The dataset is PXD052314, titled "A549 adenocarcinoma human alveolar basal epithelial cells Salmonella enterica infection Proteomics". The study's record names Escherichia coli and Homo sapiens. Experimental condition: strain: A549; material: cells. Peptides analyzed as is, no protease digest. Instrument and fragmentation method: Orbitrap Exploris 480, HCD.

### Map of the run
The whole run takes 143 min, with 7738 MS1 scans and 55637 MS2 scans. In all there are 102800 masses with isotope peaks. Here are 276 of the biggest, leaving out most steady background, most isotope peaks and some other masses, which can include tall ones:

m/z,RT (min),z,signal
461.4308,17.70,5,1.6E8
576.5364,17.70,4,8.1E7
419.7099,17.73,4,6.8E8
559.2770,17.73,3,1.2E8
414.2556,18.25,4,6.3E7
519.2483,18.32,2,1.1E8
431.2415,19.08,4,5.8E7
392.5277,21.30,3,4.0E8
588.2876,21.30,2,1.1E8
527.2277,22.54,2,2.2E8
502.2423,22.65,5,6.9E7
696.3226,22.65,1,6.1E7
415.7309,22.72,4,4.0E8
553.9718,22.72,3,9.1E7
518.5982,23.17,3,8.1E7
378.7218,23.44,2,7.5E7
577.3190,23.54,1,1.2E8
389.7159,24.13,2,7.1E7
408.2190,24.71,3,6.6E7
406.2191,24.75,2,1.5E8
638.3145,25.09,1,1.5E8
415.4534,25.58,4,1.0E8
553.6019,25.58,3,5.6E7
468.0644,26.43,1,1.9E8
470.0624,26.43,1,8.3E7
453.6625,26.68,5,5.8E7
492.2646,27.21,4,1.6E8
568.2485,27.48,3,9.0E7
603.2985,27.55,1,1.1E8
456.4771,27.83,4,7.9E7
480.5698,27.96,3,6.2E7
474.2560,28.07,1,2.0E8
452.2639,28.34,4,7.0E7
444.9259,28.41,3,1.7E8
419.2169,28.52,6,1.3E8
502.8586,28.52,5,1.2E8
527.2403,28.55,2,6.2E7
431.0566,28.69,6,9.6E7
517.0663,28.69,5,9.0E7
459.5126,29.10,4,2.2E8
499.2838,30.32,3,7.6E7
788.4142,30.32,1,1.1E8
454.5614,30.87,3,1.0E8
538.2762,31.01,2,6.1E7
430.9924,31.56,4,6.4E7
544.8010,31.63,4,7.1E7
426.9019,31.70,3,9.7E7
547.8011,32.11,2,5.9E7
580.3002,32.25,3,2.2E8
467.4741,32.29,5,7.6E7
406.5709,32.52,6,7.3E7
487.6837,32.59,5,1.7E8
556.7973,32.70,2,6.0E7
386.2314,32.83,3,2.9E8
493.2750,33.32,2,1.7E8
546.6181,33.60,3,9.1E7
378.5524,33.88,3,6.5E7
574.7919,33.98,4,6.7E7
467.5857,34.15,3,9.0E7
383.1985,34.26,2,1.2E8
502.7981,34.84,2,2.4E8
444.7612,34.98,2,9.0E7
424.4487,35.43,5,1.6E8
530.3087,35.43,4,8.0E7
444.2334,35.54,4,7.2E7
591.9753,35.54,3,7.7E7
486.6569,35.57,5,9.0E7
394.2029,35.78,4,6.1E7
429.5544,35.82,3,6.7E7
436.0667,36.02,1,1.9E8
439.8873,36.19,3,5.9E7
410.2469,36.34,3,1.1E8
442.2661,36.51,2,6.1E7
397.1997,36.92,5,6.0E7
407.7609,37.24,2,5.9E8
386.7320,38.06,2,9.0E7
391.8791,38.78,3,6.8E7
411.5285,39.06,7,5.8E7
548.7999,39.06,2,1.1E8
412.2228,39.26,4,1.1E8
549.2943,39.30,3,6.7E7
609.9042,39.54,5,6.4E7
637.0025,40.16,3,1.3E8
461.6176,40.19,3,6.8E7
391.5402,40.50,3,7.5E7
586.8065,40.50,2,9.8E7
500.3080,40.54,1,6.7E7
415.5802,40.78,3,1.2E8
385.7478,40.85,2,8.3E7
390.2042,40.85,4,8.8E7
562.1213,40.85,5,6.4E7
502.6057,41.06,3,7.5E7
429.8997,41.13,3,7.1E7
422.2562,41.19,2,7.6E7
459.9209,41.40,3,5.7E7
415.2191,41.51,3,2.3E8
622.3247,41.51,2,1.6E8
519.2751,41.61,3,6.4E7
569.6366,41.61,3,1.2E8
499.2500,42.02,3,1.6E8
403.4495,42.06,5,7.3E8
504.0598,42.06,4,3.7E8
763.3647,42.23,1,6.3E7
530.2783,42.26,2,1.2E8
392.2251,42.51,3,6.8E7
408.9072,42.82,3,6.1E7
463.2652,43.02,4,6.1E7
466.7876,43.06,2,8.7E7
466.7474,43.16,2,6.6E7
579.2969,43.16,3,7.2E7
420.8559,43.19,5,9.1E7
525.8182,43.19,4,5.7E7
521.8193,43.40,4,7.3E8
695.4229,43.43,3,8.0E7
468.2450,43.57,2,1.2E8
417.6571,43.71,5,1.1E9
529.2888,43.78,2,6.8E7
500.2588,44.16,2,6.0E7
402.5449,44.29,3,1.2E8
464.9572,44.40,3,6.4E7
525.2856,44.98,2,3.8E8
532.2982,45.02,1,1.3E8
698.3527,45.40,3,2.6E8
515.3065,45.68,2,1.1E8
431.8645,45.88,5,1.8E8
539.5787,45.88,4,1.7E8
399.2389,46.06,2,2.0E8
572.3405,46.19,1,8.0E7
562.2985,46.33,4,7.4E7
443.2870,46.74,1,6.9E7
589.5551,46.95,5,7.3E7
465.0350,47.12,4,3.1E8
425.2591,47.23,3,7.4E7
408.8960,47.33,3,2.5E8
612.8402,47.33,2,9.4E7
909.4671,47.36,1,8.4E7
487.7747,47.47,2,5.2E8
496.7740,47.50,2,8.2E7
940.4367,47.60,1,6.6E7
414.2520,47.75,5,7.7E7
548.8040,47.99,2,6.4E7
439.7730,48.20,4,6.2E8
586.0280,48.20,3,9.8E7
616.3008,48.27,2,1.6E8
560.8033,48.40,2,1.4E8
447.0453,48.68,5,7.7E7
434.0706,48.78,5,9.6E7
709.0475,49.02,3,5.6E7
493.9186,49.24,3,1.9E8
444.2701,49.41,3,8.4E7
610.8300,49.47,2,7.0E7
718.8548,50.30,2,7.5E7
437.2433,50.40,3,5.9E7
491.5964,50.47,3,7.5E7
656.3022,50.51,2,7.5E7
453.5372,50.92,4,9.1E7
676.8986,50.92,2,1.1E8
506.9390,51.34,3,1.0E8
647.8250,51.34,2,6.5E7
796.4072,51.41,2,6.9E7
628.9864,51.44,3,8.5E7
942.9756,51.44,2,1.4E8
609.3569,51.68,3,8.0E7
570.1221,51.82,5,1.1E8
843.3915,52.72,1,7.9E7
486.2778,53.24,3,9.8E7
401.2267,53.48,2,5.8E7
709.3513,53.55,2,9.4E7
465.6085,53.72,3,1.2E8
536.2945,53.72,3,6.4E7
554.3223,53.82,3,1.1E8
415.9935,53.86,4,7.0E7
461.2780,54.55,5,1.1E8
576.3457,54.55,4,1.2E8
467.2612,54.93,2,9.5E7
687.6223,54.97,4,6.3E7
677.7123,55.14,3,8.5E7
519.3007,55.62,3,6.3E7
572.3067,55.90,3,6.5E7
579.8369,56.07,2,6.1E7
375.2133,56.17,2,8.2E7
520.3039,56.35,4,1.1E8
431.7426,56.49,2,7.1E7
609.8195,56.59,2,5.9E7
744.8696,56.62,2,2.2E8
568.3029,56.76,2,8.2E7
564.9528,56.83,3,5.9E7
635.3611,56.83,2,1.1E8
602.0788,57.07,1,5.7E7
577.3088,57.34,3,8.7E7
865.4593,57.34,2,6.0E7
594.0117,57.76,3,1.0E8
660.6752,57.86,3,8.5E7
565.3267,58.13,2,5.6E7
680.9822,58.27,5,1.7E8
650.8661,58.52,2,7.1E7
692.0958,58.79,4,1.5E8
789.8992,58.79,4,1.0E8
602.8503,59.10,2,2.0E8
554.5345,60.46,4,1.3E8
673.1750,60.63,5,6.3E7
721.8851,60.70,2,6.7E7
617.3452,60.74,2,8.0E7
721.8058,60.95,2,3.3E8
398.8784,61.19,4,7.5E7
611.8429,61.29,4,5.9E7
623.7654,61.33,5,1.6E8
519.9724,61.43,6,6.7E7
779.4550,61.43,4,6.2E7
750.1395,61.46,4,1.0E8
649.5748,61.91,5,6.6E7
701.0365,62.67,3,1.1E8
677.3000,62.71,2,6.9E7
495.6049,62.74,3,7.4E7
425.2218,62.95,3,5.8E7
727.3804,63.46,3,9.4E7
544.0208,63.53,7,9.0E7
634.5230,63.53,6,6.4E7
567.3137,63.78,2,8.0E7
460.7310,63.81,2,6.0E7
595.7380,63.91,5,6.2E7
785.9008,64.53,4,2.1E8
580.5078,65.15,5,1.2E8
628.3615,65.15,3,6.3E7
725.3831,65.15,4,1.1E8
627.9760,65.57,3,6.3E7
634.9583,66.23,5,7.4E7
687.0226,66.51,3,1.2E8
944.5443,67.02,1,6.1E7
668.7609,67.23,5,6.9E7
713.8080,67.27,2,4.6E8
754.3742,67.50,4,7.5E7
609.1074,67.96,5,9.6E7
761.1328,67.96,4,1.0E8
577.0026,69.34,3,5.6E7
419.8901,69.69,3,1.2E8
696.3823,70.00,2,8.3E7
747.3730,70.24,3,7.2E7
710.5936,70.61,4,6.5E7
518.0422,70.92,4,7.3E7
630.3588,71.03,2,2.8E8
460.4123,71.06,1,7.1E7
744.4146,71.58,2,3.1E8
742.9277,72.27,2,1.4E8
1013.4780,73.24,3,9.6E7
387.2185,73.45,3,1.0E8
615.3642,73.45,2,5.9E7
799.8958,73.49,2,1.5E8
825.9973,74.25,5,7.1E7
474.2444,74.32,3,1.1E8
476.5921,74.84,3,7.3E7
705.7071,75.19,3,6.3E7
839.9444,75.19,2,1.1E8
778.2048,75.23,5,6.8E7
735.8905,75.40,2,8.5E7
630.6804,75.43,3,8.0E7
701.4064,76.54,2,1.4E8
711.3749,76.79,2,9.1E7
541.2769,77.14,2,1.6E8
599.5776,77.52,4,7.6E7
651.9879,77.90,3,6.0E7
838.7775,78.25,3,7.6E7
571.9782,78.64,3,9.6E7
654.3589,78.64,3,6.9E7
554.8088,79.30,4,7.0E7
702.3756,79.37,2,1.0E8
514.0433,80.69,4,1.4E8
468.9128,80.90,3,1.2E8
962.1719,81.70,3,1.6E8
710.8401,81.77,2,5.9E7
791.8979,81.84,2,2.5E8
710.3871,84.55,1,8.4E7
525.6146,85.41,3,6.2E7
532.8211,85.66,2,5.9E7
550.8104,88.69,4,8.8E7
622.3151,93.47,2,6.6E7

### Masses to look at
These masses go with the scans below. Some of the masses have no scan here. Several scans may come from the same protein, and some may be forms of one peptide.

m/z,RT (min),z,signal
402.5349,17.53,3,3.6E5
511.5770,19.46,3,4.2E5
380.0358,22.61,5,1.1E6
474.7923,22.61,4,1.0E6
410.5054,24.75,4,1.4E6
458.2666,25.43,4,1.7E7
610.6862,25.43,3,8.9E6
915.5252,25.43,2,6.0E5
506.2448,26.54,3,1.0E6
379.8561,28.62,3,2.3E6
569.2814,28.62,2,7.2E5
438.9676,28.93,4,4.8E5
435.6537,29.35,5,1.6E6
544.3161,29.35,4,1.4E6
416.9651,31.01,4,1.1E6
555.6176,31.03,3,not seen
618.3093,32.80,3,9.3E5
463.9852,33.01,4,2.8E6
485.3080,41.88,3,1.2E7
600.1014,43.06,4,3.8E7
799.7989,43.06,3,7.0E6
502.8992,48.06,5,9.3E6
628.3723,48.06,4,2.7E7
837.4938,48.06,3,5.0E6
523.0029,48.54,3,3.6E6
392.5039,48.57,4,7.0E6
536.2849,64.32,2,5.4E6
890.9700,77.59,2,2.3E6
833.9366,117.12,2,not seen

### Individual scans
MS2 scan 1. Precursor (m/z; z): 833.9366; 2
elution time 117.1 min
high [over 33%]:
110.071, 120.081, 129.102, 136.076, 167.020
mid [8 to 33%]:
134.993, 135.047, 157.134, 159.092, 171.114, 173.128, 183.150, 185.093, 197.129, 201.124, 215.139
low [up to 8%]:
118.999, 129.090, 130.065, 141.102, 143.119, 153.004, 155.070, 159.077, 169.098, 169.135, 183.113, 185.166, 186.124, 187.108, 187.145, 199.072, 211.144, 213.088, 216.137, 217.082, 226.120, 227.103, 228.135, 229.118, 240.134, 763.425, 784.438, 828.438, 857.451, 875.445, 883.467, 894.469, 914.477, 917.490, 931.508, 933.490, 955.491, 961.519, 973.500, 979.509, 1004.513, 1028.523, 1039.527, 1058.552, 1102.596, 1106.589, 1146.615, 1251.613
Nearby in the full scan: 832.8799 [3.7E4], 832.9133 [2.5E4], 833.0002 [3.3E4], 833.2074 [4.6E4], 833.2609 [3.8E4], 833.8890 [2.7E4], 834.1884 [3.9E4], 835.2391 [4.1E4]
Match: not identified

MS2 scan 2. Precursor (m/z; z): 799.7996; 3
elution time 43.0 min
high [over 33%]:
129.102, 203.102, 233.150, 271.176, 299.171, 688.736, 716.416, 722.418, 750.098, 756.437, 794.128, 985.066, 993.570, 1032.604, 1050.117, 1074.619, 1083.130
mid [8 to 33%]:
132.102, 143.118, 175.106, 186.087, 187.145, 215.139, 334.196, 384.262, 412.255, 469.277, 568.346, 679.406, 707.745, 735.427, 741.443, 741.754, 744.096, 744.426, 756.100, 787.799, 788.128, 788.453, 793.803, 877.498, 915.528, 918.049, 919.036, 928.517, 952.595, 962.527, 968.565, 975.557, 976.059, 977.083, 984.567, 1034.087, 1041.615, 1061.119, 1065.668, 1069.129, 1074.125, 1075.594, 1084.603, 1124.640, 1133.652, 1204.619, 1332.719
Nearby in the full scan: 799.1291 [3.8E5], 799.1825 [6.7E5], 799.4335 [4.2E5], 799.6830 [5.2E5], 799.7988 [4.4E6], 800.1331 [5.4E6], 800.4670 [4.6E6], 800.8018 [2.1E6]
Match: AGGIIGVKGAKIKELRENTQTTI (99%)
Protein: Heterogeneous nuclear ribonucleoprotein K (HNRNPK, P61978)
Peak assignments: 271.176 is a4; 1032.604 is b20^2; 233.150 is y2; 299.171 is b4; 993.570 is y18^2; 1050.117 is y19^2; 1083.130 is b21^2; 1074.619 is b21-17^2; 794.128 is p-17^3; 203.102 is TT internal; 985.066 is y18-17^2; 1074.125 is b21-18^2; 132.102 is y1; 968.565 is b19^2; 1133.652 is b22^2; 1204.619 is y10; 915.528 is y16^2; 186.087 is b3; 793.803 is p-18^3; 984.567 is y18-18^2; 384.262 is a5; 918.049 is b18^2; 1124.640 is b22-18^2; 1332.719 is y11; 679.406 is b8-17; 412.255 is b5; 952.595 is b11; 568.346 is b7; 334.196 is y3; 175.106 is TT-28 internal; 469.277 is b6; 1065.668 is b12; 215.139 is y2-18

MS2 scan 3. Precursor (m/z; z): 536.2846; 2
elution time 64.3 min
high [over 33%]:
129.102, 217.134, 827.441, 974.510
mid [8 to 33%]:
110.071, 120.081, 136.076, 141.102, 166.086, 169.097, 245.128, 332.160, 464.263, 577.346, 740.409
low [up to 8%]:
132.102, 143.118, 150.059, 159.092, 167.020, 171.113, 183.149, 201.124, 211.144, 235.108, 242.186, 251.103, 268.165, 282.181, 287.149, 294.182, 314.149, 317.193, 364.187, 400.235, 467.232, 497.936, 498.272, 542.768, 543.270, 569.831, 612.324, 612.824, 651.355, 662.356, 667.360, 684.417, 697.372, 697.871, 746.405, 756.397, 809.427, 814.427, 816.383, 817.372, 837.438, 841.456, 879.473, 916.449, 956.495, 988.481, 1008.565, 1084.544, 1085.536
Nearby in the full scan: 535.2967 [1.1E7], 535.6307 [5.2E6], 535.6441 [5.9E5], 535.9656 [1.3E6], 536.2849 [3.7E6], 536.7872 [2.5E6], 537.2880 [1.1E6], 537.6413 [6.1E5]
Match: PFSYLFRAA (99%)
Protein: Cytosolic purine 5'-nucleotidase (NT5C2, P49902)
Peak assignments: 827.441 is y7; 217.134 is a2; 974.510 is y8; 120.081 is imm. F; 740.409 is y6; 245.128 is b2; 577.346 is y5; 136.076 is imm. Y; 464.263 is y4; 332.160 is b3; 956.495 is y8-18; 364.187 is SYL internal; 809.427 is y7-18; 235.108 is FS internal; 314.149 is b3-18; 317.193 is y3; 251.103 is SY internal

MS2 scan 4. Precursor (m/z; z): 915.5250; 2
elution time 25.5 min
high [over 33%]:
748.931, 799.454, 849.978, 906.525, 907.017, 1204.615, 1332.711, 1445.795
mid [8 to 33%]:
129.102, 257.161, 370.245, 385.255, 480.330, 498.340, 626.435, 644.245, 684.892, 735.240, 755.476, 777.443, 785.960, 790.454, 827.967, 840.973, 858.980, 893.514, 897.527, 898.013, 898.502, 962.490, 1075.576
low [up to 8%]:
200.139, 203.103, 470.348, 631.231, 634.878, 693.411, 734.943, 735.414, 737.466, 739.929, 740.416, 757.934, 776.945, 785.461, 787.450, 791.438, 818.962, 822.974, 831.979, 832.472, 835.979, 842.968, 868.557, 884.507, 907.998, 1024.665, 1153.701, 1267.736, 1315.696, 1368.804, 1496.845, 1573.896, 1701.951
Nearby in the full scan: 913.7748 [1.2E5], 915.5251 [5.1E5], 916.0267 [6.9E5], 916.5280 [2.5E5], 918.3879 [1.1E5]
Compared with scan 2, this peptide measures about 567.34 Da lighter. The peaks in common include scan 2's y10 and y11. Shifted by that mass, divided by the ion's charge: that scan's b11 to 385.255 (b4 here), b12 to 498.340 (b5 here), b20^2 to 748.931 (b13^2 here), b21^2 to 799.454 (b14^2 here), b22^2 to 849.978 (b15^2 here).
Match: KGAKIKELRENTQTTI (99%)
Protein: Heterogeneous nuclear ribonucleoprotein K (HNRNPK, P61978)
Peak assignments: 907.017 is p-17^2; 1332.711 is y11; 906.525 is p-18^2; 849.978 is b15^2; 799.454 is b14^2; 748.931 is b13^2; 1445.795 is y12; 1204.615 is y10; 385.255 is b4; 840.973 is b15-18^2; 480.330 is b5-18; 498.340 is b5; 1075.576 is y9; 790.454 is b14-18^2; 626.435 is b6; 755.476 is b7; 962.490 is y8; 257.161 is b3; 370.245 is GAKI internal; 868.557 is b8; 740.416 is b13-17^2; 1024.665 is b9; 787.450 is y13^2; 822.974 is y14^2; 470.348 is a5; 737.466 is b7-18; 1153.701 is b10; 1573.896 is y13; 1368.804 is b12; 1496.845 is b13; 1315.696 is y11-17; 739.929 is b13-18^2; 203.103 is TT internal; 200.139 is AK internal; 842.968 is y15-17^2; 1701.951 is y15

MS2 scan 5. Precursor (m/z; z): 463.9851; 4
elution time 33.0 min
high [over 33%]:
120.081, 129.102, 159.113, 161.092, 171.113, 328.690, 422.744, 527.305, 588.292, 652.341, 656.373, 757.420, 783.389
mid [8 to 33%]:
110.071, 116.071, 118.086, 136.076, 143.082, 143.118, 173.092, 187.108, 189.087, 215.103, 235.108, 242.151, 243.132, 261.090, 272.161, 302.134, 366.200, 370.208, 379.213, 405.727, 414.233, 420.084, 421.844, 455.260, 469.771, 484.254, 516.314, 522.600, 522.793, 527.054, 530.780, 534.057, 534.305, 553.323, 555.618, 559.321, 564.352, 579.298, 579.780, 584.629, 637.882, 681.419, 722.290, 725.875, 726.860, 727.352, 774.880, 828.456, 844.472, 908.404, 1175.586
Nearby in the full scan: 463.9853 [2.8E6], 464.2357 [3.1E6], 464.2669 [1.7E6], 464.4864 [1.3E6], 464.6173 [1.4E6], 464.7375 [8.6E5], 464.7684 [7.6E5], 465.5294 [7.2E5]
Match: TSVDFKDTDYKRHQL (99%)
Protein: Cytosolic purine 5'-nucleotidase (NT5C2, P49902)
Peak assignments: 783.389 is y12^2; 159.113 is SV-28 internal; 422.744 is y6^2; 120.081 is imm. F; 588.292 is y9^2; 161.092 is a2; 652.341 is y10^2; 725.875 is y11^2; 484.254 is y11^3; 189.087 is b2; 584.629 is y14^3; 187.108 is SV internal; 110.071 is imm. H; 555.618 is y13^3; 522.600 is y12^3; 136.076 is imm. Y; 302.134 is SVD internal; 242.151 is y2-18; 774.880 is y12-17^2; 530.780 is y8^2; 553.323 is y4; 414.233 is y6-17^2; 1175.586 is y9; 215.103 is VD internal; 579.780 is y9-17^2; 844.472 is y6; 243.132 is y2-17; 681.419 is y5

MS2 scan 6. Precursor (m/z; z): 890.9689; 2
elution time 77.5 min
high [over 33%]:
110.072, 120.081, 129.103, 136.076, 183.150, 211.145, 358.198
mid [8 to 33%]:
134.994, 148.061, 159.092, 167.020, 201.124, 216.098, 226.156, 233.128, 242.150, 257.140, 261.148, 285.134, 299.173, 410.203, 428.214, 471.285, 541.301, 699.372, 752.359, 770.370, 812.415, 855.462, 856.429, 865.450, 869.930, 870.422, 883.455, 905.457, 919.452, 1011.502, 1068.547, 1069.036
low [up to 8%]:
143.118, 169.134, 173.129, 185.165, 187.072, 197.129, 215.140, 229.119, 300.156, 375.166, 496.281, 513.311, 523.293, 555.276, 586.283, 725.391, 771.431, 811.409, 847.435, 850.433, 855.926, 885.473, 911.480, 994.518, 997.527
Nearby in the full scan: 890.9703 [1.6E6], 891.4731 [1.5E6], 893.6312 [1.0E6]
Match: EGLQLPSPTATSQLPLE (99%)
Protein: Heterogeneous nuclear ribonucleoprotein K (HNRNPK, P61978)
Peak assignments: 358.198 is y3; 261.148 is y2; 541.301 is b5; 148.061 is y1; 428.214 is b4; 471.285 is y4; 410.203 is b4-18; 299.173 is GLQ internal; 555.276 is PSPTAT internal; 523.293 is b5-18; 187.072 is b2; 725.391 is b7; 994.518 is b10; 300.156 is b3; 586.283 is PTATSQ internal

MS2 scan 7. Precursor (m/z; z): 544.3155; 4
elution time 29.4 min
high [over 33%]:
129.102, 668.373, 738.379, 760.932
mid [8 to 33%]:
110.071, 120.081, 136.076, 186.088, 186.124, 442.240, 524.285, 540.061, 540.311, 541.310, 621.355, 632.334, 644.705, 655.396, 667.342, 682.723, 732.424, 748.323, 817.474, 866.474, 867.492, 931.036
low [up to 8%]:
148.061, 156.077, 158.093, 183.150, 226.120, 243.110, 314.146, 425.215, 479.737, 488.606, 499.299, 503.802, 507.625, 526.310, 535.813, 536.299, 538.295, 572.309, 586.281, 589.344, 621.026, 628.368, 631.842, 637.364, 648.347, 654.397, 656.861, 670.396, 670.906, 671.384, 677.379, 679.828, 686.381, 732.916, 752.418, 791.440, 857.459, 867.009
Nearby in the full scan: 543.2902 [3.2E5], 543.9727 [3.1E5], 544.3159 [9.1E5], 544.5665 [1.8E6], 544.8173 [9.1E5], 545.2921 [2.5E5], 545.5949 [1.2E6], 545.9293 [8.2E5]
Match: KNAGAVIGKGGKNIKALRTDY (99%)
Protein: Heterogeneous nuclear ribonucleoprotein K (HNRNPK, P61978)
Peak assignments: 760.932 is y14^2; 738.379 is y6; 668.373 is y12^2; 541.310 is b6; 540.311 is p-17^4 iso1; 136.076 is imm. Y; 540.061 is p-17^4; 817.474 is y15^2; 682.723 is y20^3; 866.474 is y7; 186.124 is GK internal; 644.705 is y19^3; 186.088 is NA internal; 667.342 is y5; 931.036 is y18^2; 442.240 is b5; 732.424 is y13^2; 524.285 is b6-17; 507.625 is y14^3; 654.397 is b7; 314.146 is NAGA internal; 226.120 is b2-17; 158.093 is NA-28 internal; 867.009 is y16^2; 621.026 is y18^3; 538.295 is y9-18^2; 589.344 is b13-18^2; 637.364 is b7-17; 752.418 is y14-17^2; 243.110 is NAG internal; 425.215 is b5-17

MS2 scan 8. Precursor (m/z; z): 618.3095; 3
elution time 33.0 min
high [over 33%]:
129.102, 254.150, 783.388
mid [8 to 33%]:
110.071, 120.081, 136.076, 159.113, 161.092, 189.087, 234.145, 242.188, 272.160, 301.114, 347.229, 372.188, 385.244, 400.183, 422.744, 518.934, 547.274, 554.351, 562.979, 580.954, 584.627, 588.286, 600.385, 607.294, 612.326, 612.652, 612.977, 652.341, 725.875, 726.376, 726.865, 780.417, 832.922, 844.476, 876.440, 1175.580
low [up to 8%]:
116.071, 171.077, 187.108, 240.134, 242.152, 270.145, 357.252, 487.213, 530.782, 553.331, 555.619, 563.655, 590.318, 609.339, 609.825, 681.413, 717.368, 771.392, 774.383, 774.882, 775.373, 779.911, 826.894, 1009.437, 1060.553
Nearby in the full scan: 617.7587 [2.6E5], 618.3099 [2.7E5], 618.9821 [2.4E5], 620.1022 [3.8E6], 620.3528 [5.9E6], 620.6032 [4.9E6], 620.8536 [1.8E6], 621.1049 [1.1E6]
The same neutral mass as scan 5, in a different charge state and at about the same time. The peaks in common include that scan's y6^2, y8^2, y9, y10^2, y11^2, y12^2, y13^3 and y14^3.
Match: TSVDFKDTDYKRHQL (99%)
Protein: Cytosolic purine 5'-nucleotidase (NT5C2, P49902)
Peak assignments: 783.388 is y12^2; 161.092 is a2; 189.087 is b2; 832.922 is y13^2; 726.376 is y11^2 iso1; 725.875 is y11^2; 422.744 is y6^2; 110.071 is imm. H; 136.076 is imm. Y; 652.341 is y10^2; 876.440 is y14^2; 1175.580 is y9; 120.081 is imm. F; 844.476 is y6; 584.627 is y14^3; 1060.553 is y8; 774.882 is y12-17^2; 530.782 is y8^2; 270.145 is b3-18; 242.152 is y2-18; 171.077 is b2-18; 681.413 is y5; 555.619 is y13^3; 774.383 is y12-18^2; 717.368 is y11-17^2

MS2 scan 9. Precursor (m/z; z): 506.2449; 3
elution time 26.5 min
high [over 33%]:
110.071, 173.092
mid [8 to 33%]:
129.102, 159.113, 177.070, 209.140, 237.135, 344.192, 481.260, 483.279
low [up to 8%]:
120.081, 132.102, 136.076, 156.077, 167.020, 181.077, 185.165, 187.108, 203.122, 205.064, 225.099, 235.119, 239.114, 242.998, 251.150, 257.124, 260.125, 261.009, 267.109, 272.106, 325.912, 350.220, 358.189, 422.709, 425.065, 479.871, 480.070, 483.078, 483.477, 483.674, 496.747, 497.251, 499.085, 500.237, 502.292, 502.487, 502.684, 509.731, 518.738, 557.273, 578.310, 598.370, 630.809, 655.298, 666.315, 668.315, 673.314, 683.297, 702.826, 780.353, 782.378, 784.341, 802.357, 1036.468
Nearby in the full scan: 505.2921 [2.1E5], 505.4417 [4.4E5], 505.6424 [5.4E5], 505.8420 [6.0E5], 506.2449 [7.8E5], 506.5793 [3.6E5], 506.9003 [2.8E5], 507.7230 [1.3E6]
Match: HVLMPHESTVEHT (99%)
Protein: Cytosolic purine 5'-nucleotidase (NT5C2, P49902)
Peak assignments: 110.071 is imm. H; 209.140 is a2; 237.135 is b2; 481.260 is b4; 257.124 is y2; 239.114 is y2-18; 518.738 is y9^2; 802.357 is y7; 358.189 is b6^2; 578.310 is b5; 673.314 is y6; 500.237 is p-18^3; 350.220 is b3; 655.298 is y6-18; 267.109 is HE internal; 630.809 is b11^2; 422.709 is b7^2; 784.341 is y7-18; 509.731 is y9-18^2; 235.119 is PH internal; 557.273 is b10-18^2; 1036.468 is y9

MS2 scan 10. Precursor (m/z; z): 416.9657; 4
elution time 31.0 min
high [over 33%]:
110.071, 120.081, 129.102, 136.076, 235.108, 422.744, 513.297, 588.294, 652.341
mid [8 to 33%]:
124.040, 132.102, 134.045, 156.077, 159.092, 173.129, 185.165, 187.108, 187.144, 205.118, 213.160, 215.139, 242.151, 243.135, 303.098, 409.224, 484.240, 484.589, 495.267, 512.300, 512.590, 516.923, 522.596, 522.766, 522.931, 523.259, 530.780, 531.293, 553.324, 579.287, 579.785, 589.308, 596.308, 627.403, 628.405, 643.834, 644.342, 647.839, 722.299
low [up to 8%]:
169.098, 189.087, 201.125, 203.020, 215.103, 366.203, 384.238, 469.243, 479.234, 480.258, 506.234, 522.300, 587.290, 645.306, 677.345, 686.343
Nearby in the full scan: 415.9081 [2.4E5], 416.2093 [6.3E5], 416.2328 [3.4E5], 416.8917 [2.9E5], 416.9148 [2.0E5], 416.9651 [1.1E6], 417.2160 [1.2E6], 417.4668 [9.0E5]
Relative to scan 8, the neutral mass is about 188.07 Da lighter. The peaks in common include that scan's y6^2, y8^2 and y10^2.
Match: VDFKDTDYKRHQL (99%)
Protein: Cytosolic purine 5'-nucleotidase (NT5C2, P49902)
Peak assignments: 588.294 is y9^2; 120.081 is imm. F; 652.341 is y10^2; 136.076 is imm. Y; 422.744 is y6^2; 110.071 is imm. H; 132.102 is y1; 522.931 is y12^3 iso1; 522.596 is y12^3; 242.151 is y2-18; 530.780 is y8^2; 553.324 is y4; 187.108 is a2; 579.785 is y9-17^2; 243.135 is y2-17; 579.287 is y9-18^2; 643.834 is y10-17^2; 215.103 is b2; 480.258 is y7^2

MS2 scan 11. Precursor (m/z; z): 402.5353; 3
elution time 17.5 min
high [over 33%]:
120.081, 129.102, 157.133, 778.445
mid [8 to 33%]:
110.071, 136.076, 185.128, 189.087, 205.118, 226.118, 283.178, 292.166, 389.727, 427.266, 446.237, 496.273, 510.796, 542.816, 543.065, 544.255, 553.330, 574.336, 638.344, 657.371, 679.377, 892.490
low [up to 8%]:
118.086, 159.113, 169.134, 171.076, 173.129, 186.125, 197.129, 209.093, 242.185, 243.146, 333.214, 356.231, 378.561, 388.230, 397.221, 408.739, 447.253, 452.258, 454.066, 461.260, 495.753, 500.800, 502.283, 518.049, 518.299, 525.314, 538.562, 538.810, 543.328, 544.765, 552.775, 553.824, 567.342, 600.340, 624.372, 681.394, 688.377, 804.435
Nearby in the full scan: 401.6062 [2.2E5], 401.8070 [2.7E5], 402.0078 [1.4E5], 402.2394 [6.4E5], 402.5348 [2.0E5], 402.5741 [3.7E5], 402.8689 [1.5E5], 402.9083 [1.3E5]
Match: TNGEFGKRPAE (90%)
Protein: Heterogeneous nuclear ribonucleoprotein K (HNRNPK, P61978)
Peak assignments: 120.081 is imm. F; 657.371 is y6; 292.166 is y5-17^2; 804.435 is y7; 552.775 is y10^2; 495.753 is y9^2; 600.340 is y5
Looks chimeric with: ALKNPGKYKSV [z=3] - 118.086 is y1; 185.128 is b2; 205.118 is y2; 333.214 is y3; 427.266 is b4; 496.273 is y4; 624.372 is y5; 681.394 is y6; 778.445 is y7; 892.490 is y8

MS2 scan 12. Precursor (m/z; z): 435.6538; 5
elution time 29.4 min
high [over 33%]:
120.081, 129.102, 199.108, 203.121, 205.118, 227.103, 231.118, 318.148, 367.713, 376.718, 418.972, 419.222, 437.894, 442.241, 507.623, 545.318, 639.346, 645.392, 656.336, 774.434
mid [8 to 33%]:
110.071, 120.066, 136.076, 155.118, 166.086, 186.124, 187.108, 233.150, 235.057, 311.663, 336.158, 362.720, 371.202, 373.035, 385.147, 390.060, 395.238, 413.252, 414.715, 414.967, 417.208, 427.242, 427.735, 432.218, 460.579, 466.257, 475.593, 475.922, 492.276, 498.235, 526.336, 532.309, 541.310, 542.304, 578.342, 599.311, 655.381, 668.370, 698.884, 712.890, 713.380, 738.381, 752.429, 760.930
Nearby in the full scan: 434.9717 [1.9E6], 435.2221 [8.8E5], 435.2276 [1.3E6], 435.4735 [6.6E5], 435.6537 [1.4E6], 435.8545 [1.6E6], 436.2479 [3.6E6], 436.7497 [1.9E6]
The same neutral mass as scan 7, at another charge and at about the same time. Recurring here: scan 7's b5, b6, y6, y12^2, y14^2 and y14^3.
Match: KNAGAVIGKGGKNIKALRTDY (90%)
Protein: Heterogeneous nuclear ribonucleoprotein K (HNRNPK, P61978)
Peak assignments: 545.318 is y15^3; 507.623 is y14^3; 442.241 is b5; 668.370 is y12^2; 760.930 is y14^2; 738.381 is y6; 541.310 is b6; 371.202 is b4; 136.076 is imm. Y; 578.342 is y16^3

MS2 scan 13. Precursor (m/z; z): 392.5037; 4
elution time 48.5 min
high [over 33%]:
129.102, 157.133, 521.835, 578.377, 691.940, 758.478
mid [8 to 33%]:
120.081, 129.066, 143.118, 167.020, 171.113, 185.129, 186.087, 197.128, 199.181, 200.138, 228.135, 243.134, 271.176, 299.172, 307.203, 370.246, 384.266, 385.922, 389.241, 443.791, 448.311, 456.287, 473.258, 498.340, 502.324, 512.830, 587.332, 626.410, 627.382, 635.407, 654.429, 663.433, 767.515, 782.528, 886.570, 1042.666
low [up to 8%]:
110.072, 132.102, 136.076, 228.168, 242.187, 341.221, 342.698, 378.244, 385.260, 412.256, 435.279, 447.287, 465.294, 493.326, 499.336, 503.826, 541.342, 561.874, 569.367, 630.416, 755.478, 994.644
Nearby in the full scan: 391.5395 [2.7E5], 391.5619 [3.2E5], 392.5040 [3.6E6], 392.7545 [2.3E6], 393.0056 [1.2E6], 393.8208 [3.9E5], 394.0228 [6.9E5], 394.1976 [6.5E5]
Match: LAGGIIGVKGAKIKEL (99%)
Protein: Heterogeneous nuclear ribonucleoprotein K (HNRNPK, P61978)
Peak assignments: 578.377 is y11^2; 521.835 is y10^2; 157.133 is a2; 758.478 is y7; 691.940 is y14^2; 271.176 is a4; 228.135 is GGI internal; 243.134 is y2-18; 443.791 is y8^2; 185.129 is b2; 886.570 is y8; 299.172 is b4; 512.830 is y10-18^2; 389.241 is y3; 143.118 is GI-28 internal; 654.429 is y13-18^2; 1042.666 is y10; 129.066 is AG internal; 663.433 is y13^2; 370.246 is GAKI internal; 186.087 is AGG internal; 200.138 is AK internal; 171.113 is GI internal; 307.203 is y5-17^2; 385.922 is y11^3; 626.410 is y12-17^2; 502.324 is y4; 132.102 is y1; 341.221 is GGII internal; 493.326 is y9^2; 435.279 is y8-17^2; 242.187 is KI internal; 569.367 is y11-18^2; 412.256 is b5; 630.416 is y5

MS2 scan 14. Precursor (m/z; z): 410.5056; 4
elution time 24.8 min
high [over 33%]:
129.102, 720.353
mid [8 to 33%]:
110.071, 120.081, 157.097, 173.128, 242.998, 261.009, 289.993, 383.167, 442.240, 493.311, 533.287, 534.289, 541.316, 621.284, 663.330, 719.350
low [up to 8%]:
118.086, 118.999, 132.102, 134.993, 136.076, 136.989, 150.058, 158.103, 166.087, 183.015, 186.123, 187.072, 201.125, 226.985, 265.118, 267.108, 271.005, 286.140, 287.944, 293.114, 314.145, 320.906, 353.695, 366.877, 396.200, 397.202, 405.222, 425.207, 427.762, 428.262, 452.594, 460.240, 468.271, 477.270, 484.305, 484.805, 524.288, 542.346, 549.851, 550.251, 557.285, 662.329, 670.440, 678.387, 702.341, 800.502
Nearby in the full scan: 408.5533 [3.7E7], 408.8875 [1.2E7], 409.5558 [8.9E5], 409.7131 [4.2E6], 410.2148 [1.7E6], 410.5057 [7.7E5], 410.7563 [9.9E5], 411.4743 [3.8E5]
Compared with scan 12, the neutral mass is about 535.24 Da lighter. The peaks in common include scan 12's b5 and b6. Shifted by that mass, divided by the ion's charge: that scan's y14^2 to 493.311 (y10^2 here).
Match: KNAGAVIGKGGKNIKAL (90%)
Protein: Heterogeneous nuclear ribonucleoprotein K (HNRNPK, P61978)
Peak assignments: 442.240 is b5; 493.311 is y10^2; 541.316 is b6; 132.102 is y1; 549.851 is y11^2; 800.502 is y8; 468.271 is b11-18^2; 425.207 is b5-17; 524.288 is b6-17; 477.270 is b11^2; 484.805 is y10-17^2
Looks chimeric with: VGEGARMV [z=2] - 118.086 is y1; 157.097 is b2; 286.140 is b3; 533.287 is y5; 662.329 is y6; 719.350 is y7

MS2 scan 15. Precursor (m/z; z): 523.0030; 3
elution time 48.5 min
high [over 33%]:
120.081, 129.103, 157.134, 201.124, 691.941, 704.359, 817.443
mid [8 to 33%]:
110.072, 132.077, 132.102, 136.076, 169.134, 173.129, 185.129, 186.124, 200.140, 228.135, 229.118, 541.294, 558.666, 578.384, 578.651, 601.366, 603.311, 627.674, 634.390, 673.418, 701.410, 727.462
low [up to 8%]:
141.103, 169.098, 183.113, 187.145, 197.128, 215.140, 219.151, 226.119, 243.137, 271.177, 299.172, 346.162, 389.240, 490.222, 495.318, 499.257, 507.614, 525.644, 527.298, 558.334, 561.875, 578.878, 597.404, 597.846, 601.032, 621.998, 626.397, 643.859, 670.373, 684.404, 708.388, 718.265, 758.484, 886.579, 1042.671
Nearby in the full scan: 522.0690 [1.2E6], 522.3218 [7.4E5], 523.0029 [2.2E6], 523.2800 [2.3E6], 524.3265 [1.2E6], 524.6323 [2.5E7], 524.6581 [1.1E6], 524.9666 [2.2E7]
Same neutral mass as scan 13, in a different charge state and at about the same time. Recurring here: scan 13's b4, y1, y3, y7, y8, y10, y11^2 and y14^2.
Match: LAGGIIGVKGAKIKEL (99%)
Protein: Heterogeneous nuclear ribonucleoprotein K (HNRNPK, P61978)
Peak assignments: 157.134 is a2; 691.941 is y14^2; 727.462 is y15^2; 185.129 is b2; 132.102 is y1; 578.384 is y11^2; 389.240 is y3; 1042.671 is y10; 299.172 is b4; 758.484 is y7; 886.579 is y8; 243.137 is y2-18; 271.177 is a4

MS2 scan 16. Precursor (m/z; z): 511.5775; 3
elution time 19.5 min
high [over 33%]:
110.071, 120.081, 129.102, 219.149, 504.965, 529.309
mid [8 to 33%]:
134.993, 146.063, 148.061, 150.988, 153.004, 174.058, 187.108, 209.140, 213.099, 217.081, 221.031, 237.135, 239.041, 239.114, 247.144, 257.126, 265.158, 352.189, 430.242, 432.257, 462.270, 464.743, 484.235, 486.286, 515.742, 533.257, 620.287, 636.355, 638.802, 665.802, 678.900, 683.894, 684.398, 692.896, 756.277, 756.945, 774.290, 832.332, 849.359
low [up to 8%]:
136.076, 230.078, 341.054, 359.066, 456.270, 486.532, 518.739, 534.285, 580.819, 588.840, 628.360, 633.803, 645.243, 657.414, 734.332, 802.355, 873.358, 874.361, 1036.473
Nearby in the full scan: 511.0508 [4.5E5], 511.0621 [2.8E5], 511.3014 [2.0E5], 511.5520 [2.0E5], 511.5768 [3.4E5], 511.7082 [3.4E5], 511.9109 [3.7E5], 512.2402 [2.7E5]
Compared with scan 9, the neutral mass is about 16.00 Da heavier. The peaks in common include that scan's b2, y2, y7, y9 and y9^2. Shifted by that mass, divided by the ion's charge: that scan's b11^2 to 638.802.
Match: HVLM[+15.9949]PHESTVEHT (90%)
Protein: Cytosolic purine 5'-nucleotidase (NT5C2, P49902)
Peak assignments: 110.071 is imm. H; 209.140 is a2; 237.135 is b2; 638.802 is b11^2; 257.126 is y2; 239.114 is y2-18; 515.742 is b9-18^2; 802.355 is y7; 518.739 is y9^2; 1036.473 is y9

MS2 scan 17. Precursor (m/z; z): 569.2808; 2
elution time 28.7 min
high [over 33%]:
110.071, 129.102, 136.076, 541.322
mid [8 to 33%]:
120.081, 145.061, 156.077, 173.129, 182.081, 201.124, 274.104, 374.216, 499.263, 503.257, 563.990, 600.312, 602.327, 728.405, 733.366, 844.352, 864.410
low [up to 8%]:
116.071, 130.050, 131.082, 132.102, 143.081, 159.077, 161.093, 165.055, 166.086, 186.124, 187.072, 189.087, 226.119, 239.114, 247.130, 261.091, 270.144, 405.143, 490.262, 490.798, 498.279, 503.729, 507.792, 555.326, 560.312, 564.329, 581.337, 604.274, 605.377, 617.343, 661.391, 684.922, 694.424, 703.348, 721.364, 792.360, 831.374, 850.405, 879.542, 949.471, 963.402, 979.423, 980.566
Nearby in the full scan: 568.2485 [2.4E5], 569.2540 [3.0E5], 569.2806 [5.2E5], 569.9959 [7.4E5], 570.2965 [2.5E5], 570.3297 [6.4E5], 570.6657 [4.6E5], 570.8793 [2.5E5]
Match: STVEHTHVDI (90%)
Protein: Cytosolic purine 5'-nucleotidase (NT5C2, P49902)
Peak assignments: 110.071 is imm. H; 189.087 is b2; 503.729 is b9^2; 792.360 is b7; 703.348 is y6-18; 132.102 is y1; 161.093 is a2; 721.364 is y6; 949.471 is y8; 850.405 is y7; 247.130 is y2; 270.144 is b3-18
Looks chimeric with: SGEMMVEQRA [z=2] - 145.061 is b2; 274.104 is b3; 374.216 is y3; 405.143 is b4; 503.257 is y4; 602.327 is y5; 733.366 is y6; 864.410 is y7

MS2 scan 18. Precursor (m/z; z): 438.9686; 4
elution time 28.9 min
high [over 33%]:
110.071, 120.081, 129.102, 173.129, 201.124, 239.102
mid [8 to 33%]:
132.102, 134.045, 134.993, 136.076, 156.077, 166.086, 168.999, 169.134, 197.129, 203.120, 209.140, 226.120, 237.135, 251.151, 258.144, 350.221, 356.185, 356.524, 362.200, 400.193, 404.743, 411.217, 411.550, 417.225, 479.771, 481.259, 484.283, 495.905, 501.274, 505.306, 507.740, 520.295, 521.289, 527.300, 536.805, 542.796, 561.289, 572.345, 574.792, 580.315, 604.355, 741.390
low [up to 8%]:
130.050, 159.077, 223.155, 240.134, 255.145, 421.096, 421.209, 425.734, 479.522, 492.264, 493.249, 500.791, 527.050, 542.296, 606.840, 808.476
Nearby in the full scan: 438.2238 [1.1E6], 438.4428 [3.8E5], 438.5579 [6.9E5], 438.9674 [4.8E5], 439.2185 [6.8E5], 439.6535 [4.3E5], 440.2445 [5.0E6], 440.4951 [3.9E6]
Against scan 9, this peptide measures about 236.13 Da heavier. Recurring here: that scan's b2, b3 and b4. Moved by the same mass: that scan's y2 to 493.249 (y4 here).
Match: HVLMPHESTVEHTHV (90%)
Protein: Cytosolic purine 5'-nucleotidase (NT5C2, P49902)
Peak assignments: 110.071 is imm. H; 237.135 is b2; 209.140 is a2; 481.259 is b4; 507.740 is b9-18^2; 350.221 is b3; 255.145 is y2; 493.249 is y4

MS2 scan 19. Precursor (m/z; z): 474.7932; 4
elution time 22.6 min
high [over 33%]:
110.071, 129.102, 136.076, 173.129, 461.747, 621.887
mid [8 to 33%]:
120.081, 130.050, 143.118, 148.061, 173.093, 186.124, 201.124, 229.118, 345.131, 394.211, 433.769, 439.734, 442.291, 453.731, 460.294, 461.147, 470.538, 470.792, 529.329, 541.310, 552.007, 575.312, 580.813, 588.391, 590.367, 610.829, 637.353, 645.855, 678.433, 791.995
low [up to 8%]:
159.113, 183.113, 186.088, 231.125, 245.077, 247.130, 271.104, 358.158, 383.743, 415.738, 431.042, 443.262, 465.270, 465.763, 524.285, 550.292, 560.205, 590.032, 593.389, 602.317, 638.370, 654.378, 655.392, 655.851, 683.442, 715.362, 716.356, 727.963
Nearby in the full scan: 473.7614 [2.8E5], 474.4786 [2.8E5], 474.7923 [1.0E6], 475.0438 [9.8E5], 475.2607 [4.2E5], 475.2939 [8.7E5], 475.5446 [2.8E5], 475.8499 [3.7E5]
Compared with scan 14, this peptide measures about 257.15 Da heavier. Recurring here: scan 14's b6. Moved by the same mass, divided by the ion's charge: scan 14's y10^2 to 621.887 (y12^2 here), y11^2 to 678.433 (y13^2 here).
Match: KNAGAVIGKGGKNIKALRT (99%)
Protein: Heterogeneous nuclear ribonucleoprotein K (HNRNPK, P61978)
Peak assignments: 621.887 is y12^2; 529.329 is y10^2; 541.310 is b6; 678.433 is y13^2; 460.294 is y4; 470.792 is p-17^4 iso1; 588.391 is y5; 470.538 is p-17^4; 186.124 is y3-18^2; 791.995 is y16^2; 590.367 is y18^3 iso1; 552.007 is y17^3; 590.032 is y18^3; 524.285 is b6-17; 727.963 is y14^2; 443.262 is y4-17

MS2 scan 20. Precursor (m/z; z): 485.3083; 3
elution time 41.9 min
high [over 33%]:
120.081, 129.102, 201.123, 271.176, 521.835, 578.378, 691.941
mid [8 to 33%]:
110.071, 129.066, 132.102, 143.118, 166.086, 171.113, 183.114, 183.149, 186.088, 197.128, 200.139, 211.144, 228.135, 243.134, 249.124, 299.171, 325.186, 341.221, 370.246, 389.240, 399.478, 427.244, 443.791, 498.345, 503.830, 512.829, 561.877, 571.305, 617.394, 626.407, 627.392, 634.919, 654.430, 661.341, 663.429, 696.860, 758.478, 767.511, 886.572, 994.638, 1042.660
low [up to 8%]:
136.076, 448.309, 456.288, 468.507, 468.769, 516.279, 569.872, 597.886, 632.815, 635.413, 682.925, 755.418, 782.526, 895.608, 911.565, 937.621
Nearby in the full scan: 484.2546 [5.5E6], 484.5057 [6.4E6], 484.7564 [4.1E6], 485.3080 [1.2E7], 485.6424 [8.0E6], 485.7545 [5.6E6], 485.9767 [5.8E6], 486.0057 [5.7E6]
Against scan 13, the neutral mass is about 113.08 Da lighter. Recurring here: that scan's y7, y8, y8^2, y10, y10^2, y11^2, y13^2 and y14^2. Shifted by that mass: that scan's b4 to 186.088 (b3 here), b5 to 299.171 (b4 here).
Match: AGGIIGVKGAKIKEL (99%)
Protein: Heterogeneous nuclear ribonucleoprotein K (HNRNPK, P61978)
Peak assignments: 578.378 is y11^2; 691.941 is y14^2; 521.835 is y10^2; 271.176 is a4; 143.118 is GI-28 internal; 758.478 is y7; 129.066 is b2; 886.572 is y8; 663.429 is y13^2; 243.134 is y2-18; 228.135 is GGI internal; 1042.660 is y10; 186.088 is b3; 389.240 is y3; 512.829 is y10-18^2; 443.791 is y8^2; 299.171 is b4; 654.430 is y13-18^2; 626.407 is y12-17^2; 634.919 is y12^2; 200.139 is AK internal; 132.102 is y1; 171.113 is GI internal; 341.221 is GGII internal; 370.246 is GAKI internal

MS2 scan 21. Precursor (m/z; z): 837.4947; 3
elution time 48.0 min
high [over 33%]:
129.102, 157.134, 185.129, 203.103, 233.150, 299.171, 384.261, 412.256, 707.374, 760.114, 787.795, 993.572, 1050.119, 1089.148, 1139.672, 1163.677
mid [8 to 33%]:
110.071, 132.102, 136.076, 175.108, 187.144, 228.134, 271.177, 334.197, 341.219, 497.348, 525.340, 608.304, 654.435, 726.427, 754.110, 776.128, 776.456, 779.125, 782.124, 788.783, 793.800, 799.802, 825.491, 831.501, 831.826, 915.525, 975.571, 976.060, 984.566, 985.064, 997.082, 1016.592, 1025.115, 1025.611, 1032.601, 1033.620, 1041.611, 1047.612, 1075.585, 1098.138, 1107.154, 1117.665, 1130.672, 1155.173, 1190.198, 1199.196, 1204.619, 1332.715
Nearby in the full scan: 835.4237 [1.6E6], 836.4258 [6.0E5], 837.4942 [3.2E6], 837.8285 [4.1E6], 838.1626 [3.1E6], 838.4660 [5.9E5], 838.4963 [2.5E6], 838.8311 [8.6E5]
Relative to scan 2, this peptide measures about 113.09 Da heavier. The peaks in common include scan 2's y1, y2, y3, y10, y11, y16^2, y18^2 and y19^2. Moved by the same mass, divided by the ion's charge: that scan's b3 to 299.171 (b4 here), b4 to 412.256 (b5 here), b5 to 525.340 (b6 here), b19^2 to 1025.115 (b20^2 here), b20^2 to 1089.148 (b21^2 here).
Match: LAGGIIGVKGAKIKELRENTQTTI (99%)
Protein: Heterogeneous nuclear ribonucleoprotein K (HNRNPK, P61978)
Peak assignments: 1050.119 is y19^2; 157.134 is a2; 1163.677 is y22^2; 233.150 is y2; 993.572 is y18^2; 299.171 is b4; 1089.148 is b21^2; 185.129 is b2; 412.256 is b5; 384.261 is a5; 1139.672 is b22^2; 203.103 is TT internal; 1199.196 is y23^2; 831.826 is p-17^3; 271.177 is a4; 985.064 is y18-17^2; 1130.672 is b22-18^2; 132.102 is y1; 1204.619 is y10; 1025.611 is b20^2 iso1; 915.525 is y16^2; 1075.585 is y9; 799.802 is y23^3; 984.566 is y18-18^2; 1332.715 is y11; 525.340 is b6; 1190.198 is b23^2; 341.219 is GGII internal; 228.134 is GGI internal; 1098.138 is y20-17^2; 175.108 is TT-28 internal; 1025.115 is b20^2; 497.348 is a6; 1155.173 is y22-17^2; 1016.592 is b20-17^2; 334.197 is y3

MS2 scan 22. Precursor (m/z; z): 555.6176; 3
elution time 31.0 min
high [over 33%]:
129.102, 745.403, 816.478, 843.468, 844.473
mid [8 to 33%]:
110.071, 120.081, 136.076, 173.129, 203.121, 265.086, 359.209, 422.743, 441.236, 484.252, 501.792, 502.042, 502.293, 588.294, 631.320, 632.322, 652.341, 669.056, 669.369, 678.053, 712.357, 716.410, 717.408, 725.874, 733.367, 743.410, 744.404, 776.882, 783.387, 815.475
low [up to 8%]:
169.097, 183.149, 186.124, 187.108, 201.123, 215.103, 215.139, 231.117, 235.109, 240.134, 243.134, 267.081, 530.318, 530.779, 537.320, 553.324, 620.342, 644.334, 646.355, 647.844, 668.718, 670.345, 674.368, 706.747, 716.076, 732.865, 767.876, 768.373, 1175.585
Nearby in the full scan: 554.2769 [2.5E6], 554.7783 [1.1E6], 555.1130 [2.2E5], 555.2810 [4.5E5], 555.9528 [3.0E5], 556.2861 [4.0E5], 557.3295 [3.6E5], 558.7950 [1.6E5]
Same neutral mass as scan 10, in a different charge state and at about the same time. The peaks in common include that scan's b2, y4, y6^2, y8^2, y9^2 and y10^2.
Match: VDFKDTDYKRHQL (99%)
Protein: Cytosolic purine 5'-nucleotidase (NT5C2, P49902)
Peak assignments: 844.473 is y6; 120.081 is imm. F; 110.071 is imm. H; 136.076 is imm. Y; 652.341 is y10^2; 783.387 is y12^2; 422.743 is y6^2; 725.874 is y11^2; 588.294 is y9^2; 484.252 is y11^3; 187.108 is a2; 215.103 is b2; 243.134 is y2-17; 1175.585 is y9; 553.324 is y4; 530.779 is y8^2

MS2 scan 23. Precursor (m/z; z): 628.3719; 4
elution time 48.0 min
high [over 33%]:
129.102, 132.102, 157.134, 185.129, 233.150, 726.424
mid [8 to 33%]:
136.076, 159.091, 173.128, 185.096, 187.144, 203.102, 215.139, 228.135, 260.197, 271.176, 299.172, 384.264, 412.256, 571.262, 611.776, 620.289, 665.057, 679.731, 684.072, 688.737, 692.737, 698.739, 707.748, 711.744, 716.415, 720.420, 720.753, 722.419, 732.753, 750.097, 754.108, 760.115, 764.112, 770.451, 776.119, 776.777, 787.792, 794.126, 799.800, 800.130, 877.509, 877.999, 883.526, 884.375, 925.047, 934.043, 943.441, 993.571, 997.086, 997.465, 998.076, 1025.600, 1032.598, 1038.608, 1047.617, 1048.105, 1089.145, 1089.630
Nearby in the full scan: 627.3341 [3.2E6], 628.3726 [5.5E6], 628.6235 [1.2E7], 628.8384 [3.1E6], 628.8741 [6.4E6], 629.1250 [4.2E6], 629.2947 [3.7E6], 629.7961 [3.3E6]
The same neutral mass as scan 21, at another charge and at about the same time. Shared peaks include scan 21's b2, b4, b5, b21^2, y1, y2, y18^2 and y23^3.
Match: LAGGIIGVKGAKIKELRENTQTTI (90%)
Protein: Heterogeneous nuclear ribonucleoprotein K (HNRNPK, P61978)
Peak assignments: 157.134 is a2; 185.129 is b2; 233.150 is y2; 132.102 is y1; 726.424 is b21^3; 299.172 is b4; 800.130 is y23^3 iso1; 271.176 is a4; 228.135 is GGI internal; 776.119 is y22^3; 993.571 is y18^2; 384.264 is a5; 412.256 is b5; 799.800 is y23^3; 1089.145 is b21^2; 215.139 is y2-18; 760.115 is b22^3

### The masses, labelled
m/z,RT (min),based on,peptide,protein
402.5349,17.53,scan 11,TNGEFGKRPAE,HNRNPK
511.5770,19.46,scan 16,HVLM[+15.9949]PHESTVEHT,NT5C2
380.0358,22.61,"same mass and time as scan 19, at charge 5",KNAGAVIGKGGKNIKALRT,HNRNPK
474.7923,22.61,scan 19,KNAGAVIGKGGKNIKALRT,HNRNPK
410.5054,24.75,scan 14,KNAGAVIGKGGKNIKAL,HNRNPK
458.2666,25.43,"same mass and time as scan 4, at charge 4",KGAKIKELRENTQTTI,HNRNPK
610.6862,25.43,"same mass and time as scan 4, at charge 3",KGAKIKELRENTQTTI,HNRNPK
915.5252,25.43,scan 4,KGAKIKELRENTQTTI,HNRNPK
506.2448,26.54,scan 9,HVLMPHESTVEHT,NT5C2
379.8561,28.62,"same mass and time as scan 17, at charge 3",STVEHTHVDI,NT5C2
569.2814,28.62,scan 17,STVEHTHVDI,NT5C2
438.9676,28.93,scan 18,HVLMPHESTVEHTHV,NT5C2
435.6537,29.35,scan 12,KNAGAVIGKGGKNIKALRTDY,HNRNPK
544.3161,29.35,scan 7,KNAGAVIGKGGKNIKALRTDY,HNRNPK
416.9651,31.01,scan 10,VDFKDTDYKRHQL,NT5C2
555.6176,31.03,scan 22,VDFKDTDYKRHQL,NT5C2
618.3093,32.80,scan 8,TSVDFKDTDYKRHQL,NT5C2
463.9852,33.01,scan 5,TSVDFKDTDYKRHQL,NT5C2
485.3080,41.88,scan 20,AGGIIGVKGAKIKEL,HNRNPK
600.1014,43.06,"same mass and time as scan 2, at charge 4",AGGIIGVKGAKIKELRENTQTTI,HNRNPK
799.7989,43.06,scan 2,AGGIIGVKGAKIKELRENTQTTI,HNRNPK
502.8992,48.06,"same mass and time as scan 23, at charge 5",LAGGIIGVKGAKIKELRENTQTTI,HNRNPK
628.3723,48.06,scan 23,LAGGIIGVKGAKIKELRENTQTTI,HNRNPK
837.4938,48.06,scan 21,LAGGIIGVKGAKIKELRENTQTTI,HNRNPK
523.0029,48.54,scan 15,LAGGIIGVKGAKIKEL,HNRNPK
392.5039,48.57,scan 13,LAGGIIGVKGAKIKEL,HNRNPK
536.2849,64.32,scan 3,PFSYLFRAA,NT5C2
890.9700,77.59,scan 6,EGLQLPSPTATSQLPLE,HNRNPK
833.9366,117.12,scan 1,unknown,-

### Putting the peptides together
- Scans 2, 4, 6, 7, 11, 12, 13, 14, 15, 19, 20, 21 and 23: 10 peptides of Heterogeneous nuclear ribonucleoprotein K (HNRNPK, P61978). These scans cover residues 15-25, 52-72, 110-126 and 155-178 of its 463 residues.
- Scans 3, 5, 8, 9, 10, 16, 17, 18 and 22: 6 peptides of Cytosolic purine 5'-nucleotidase (NT5C2, P49902). These scans cover residues 472-497 and 510-524 of its 561 residues.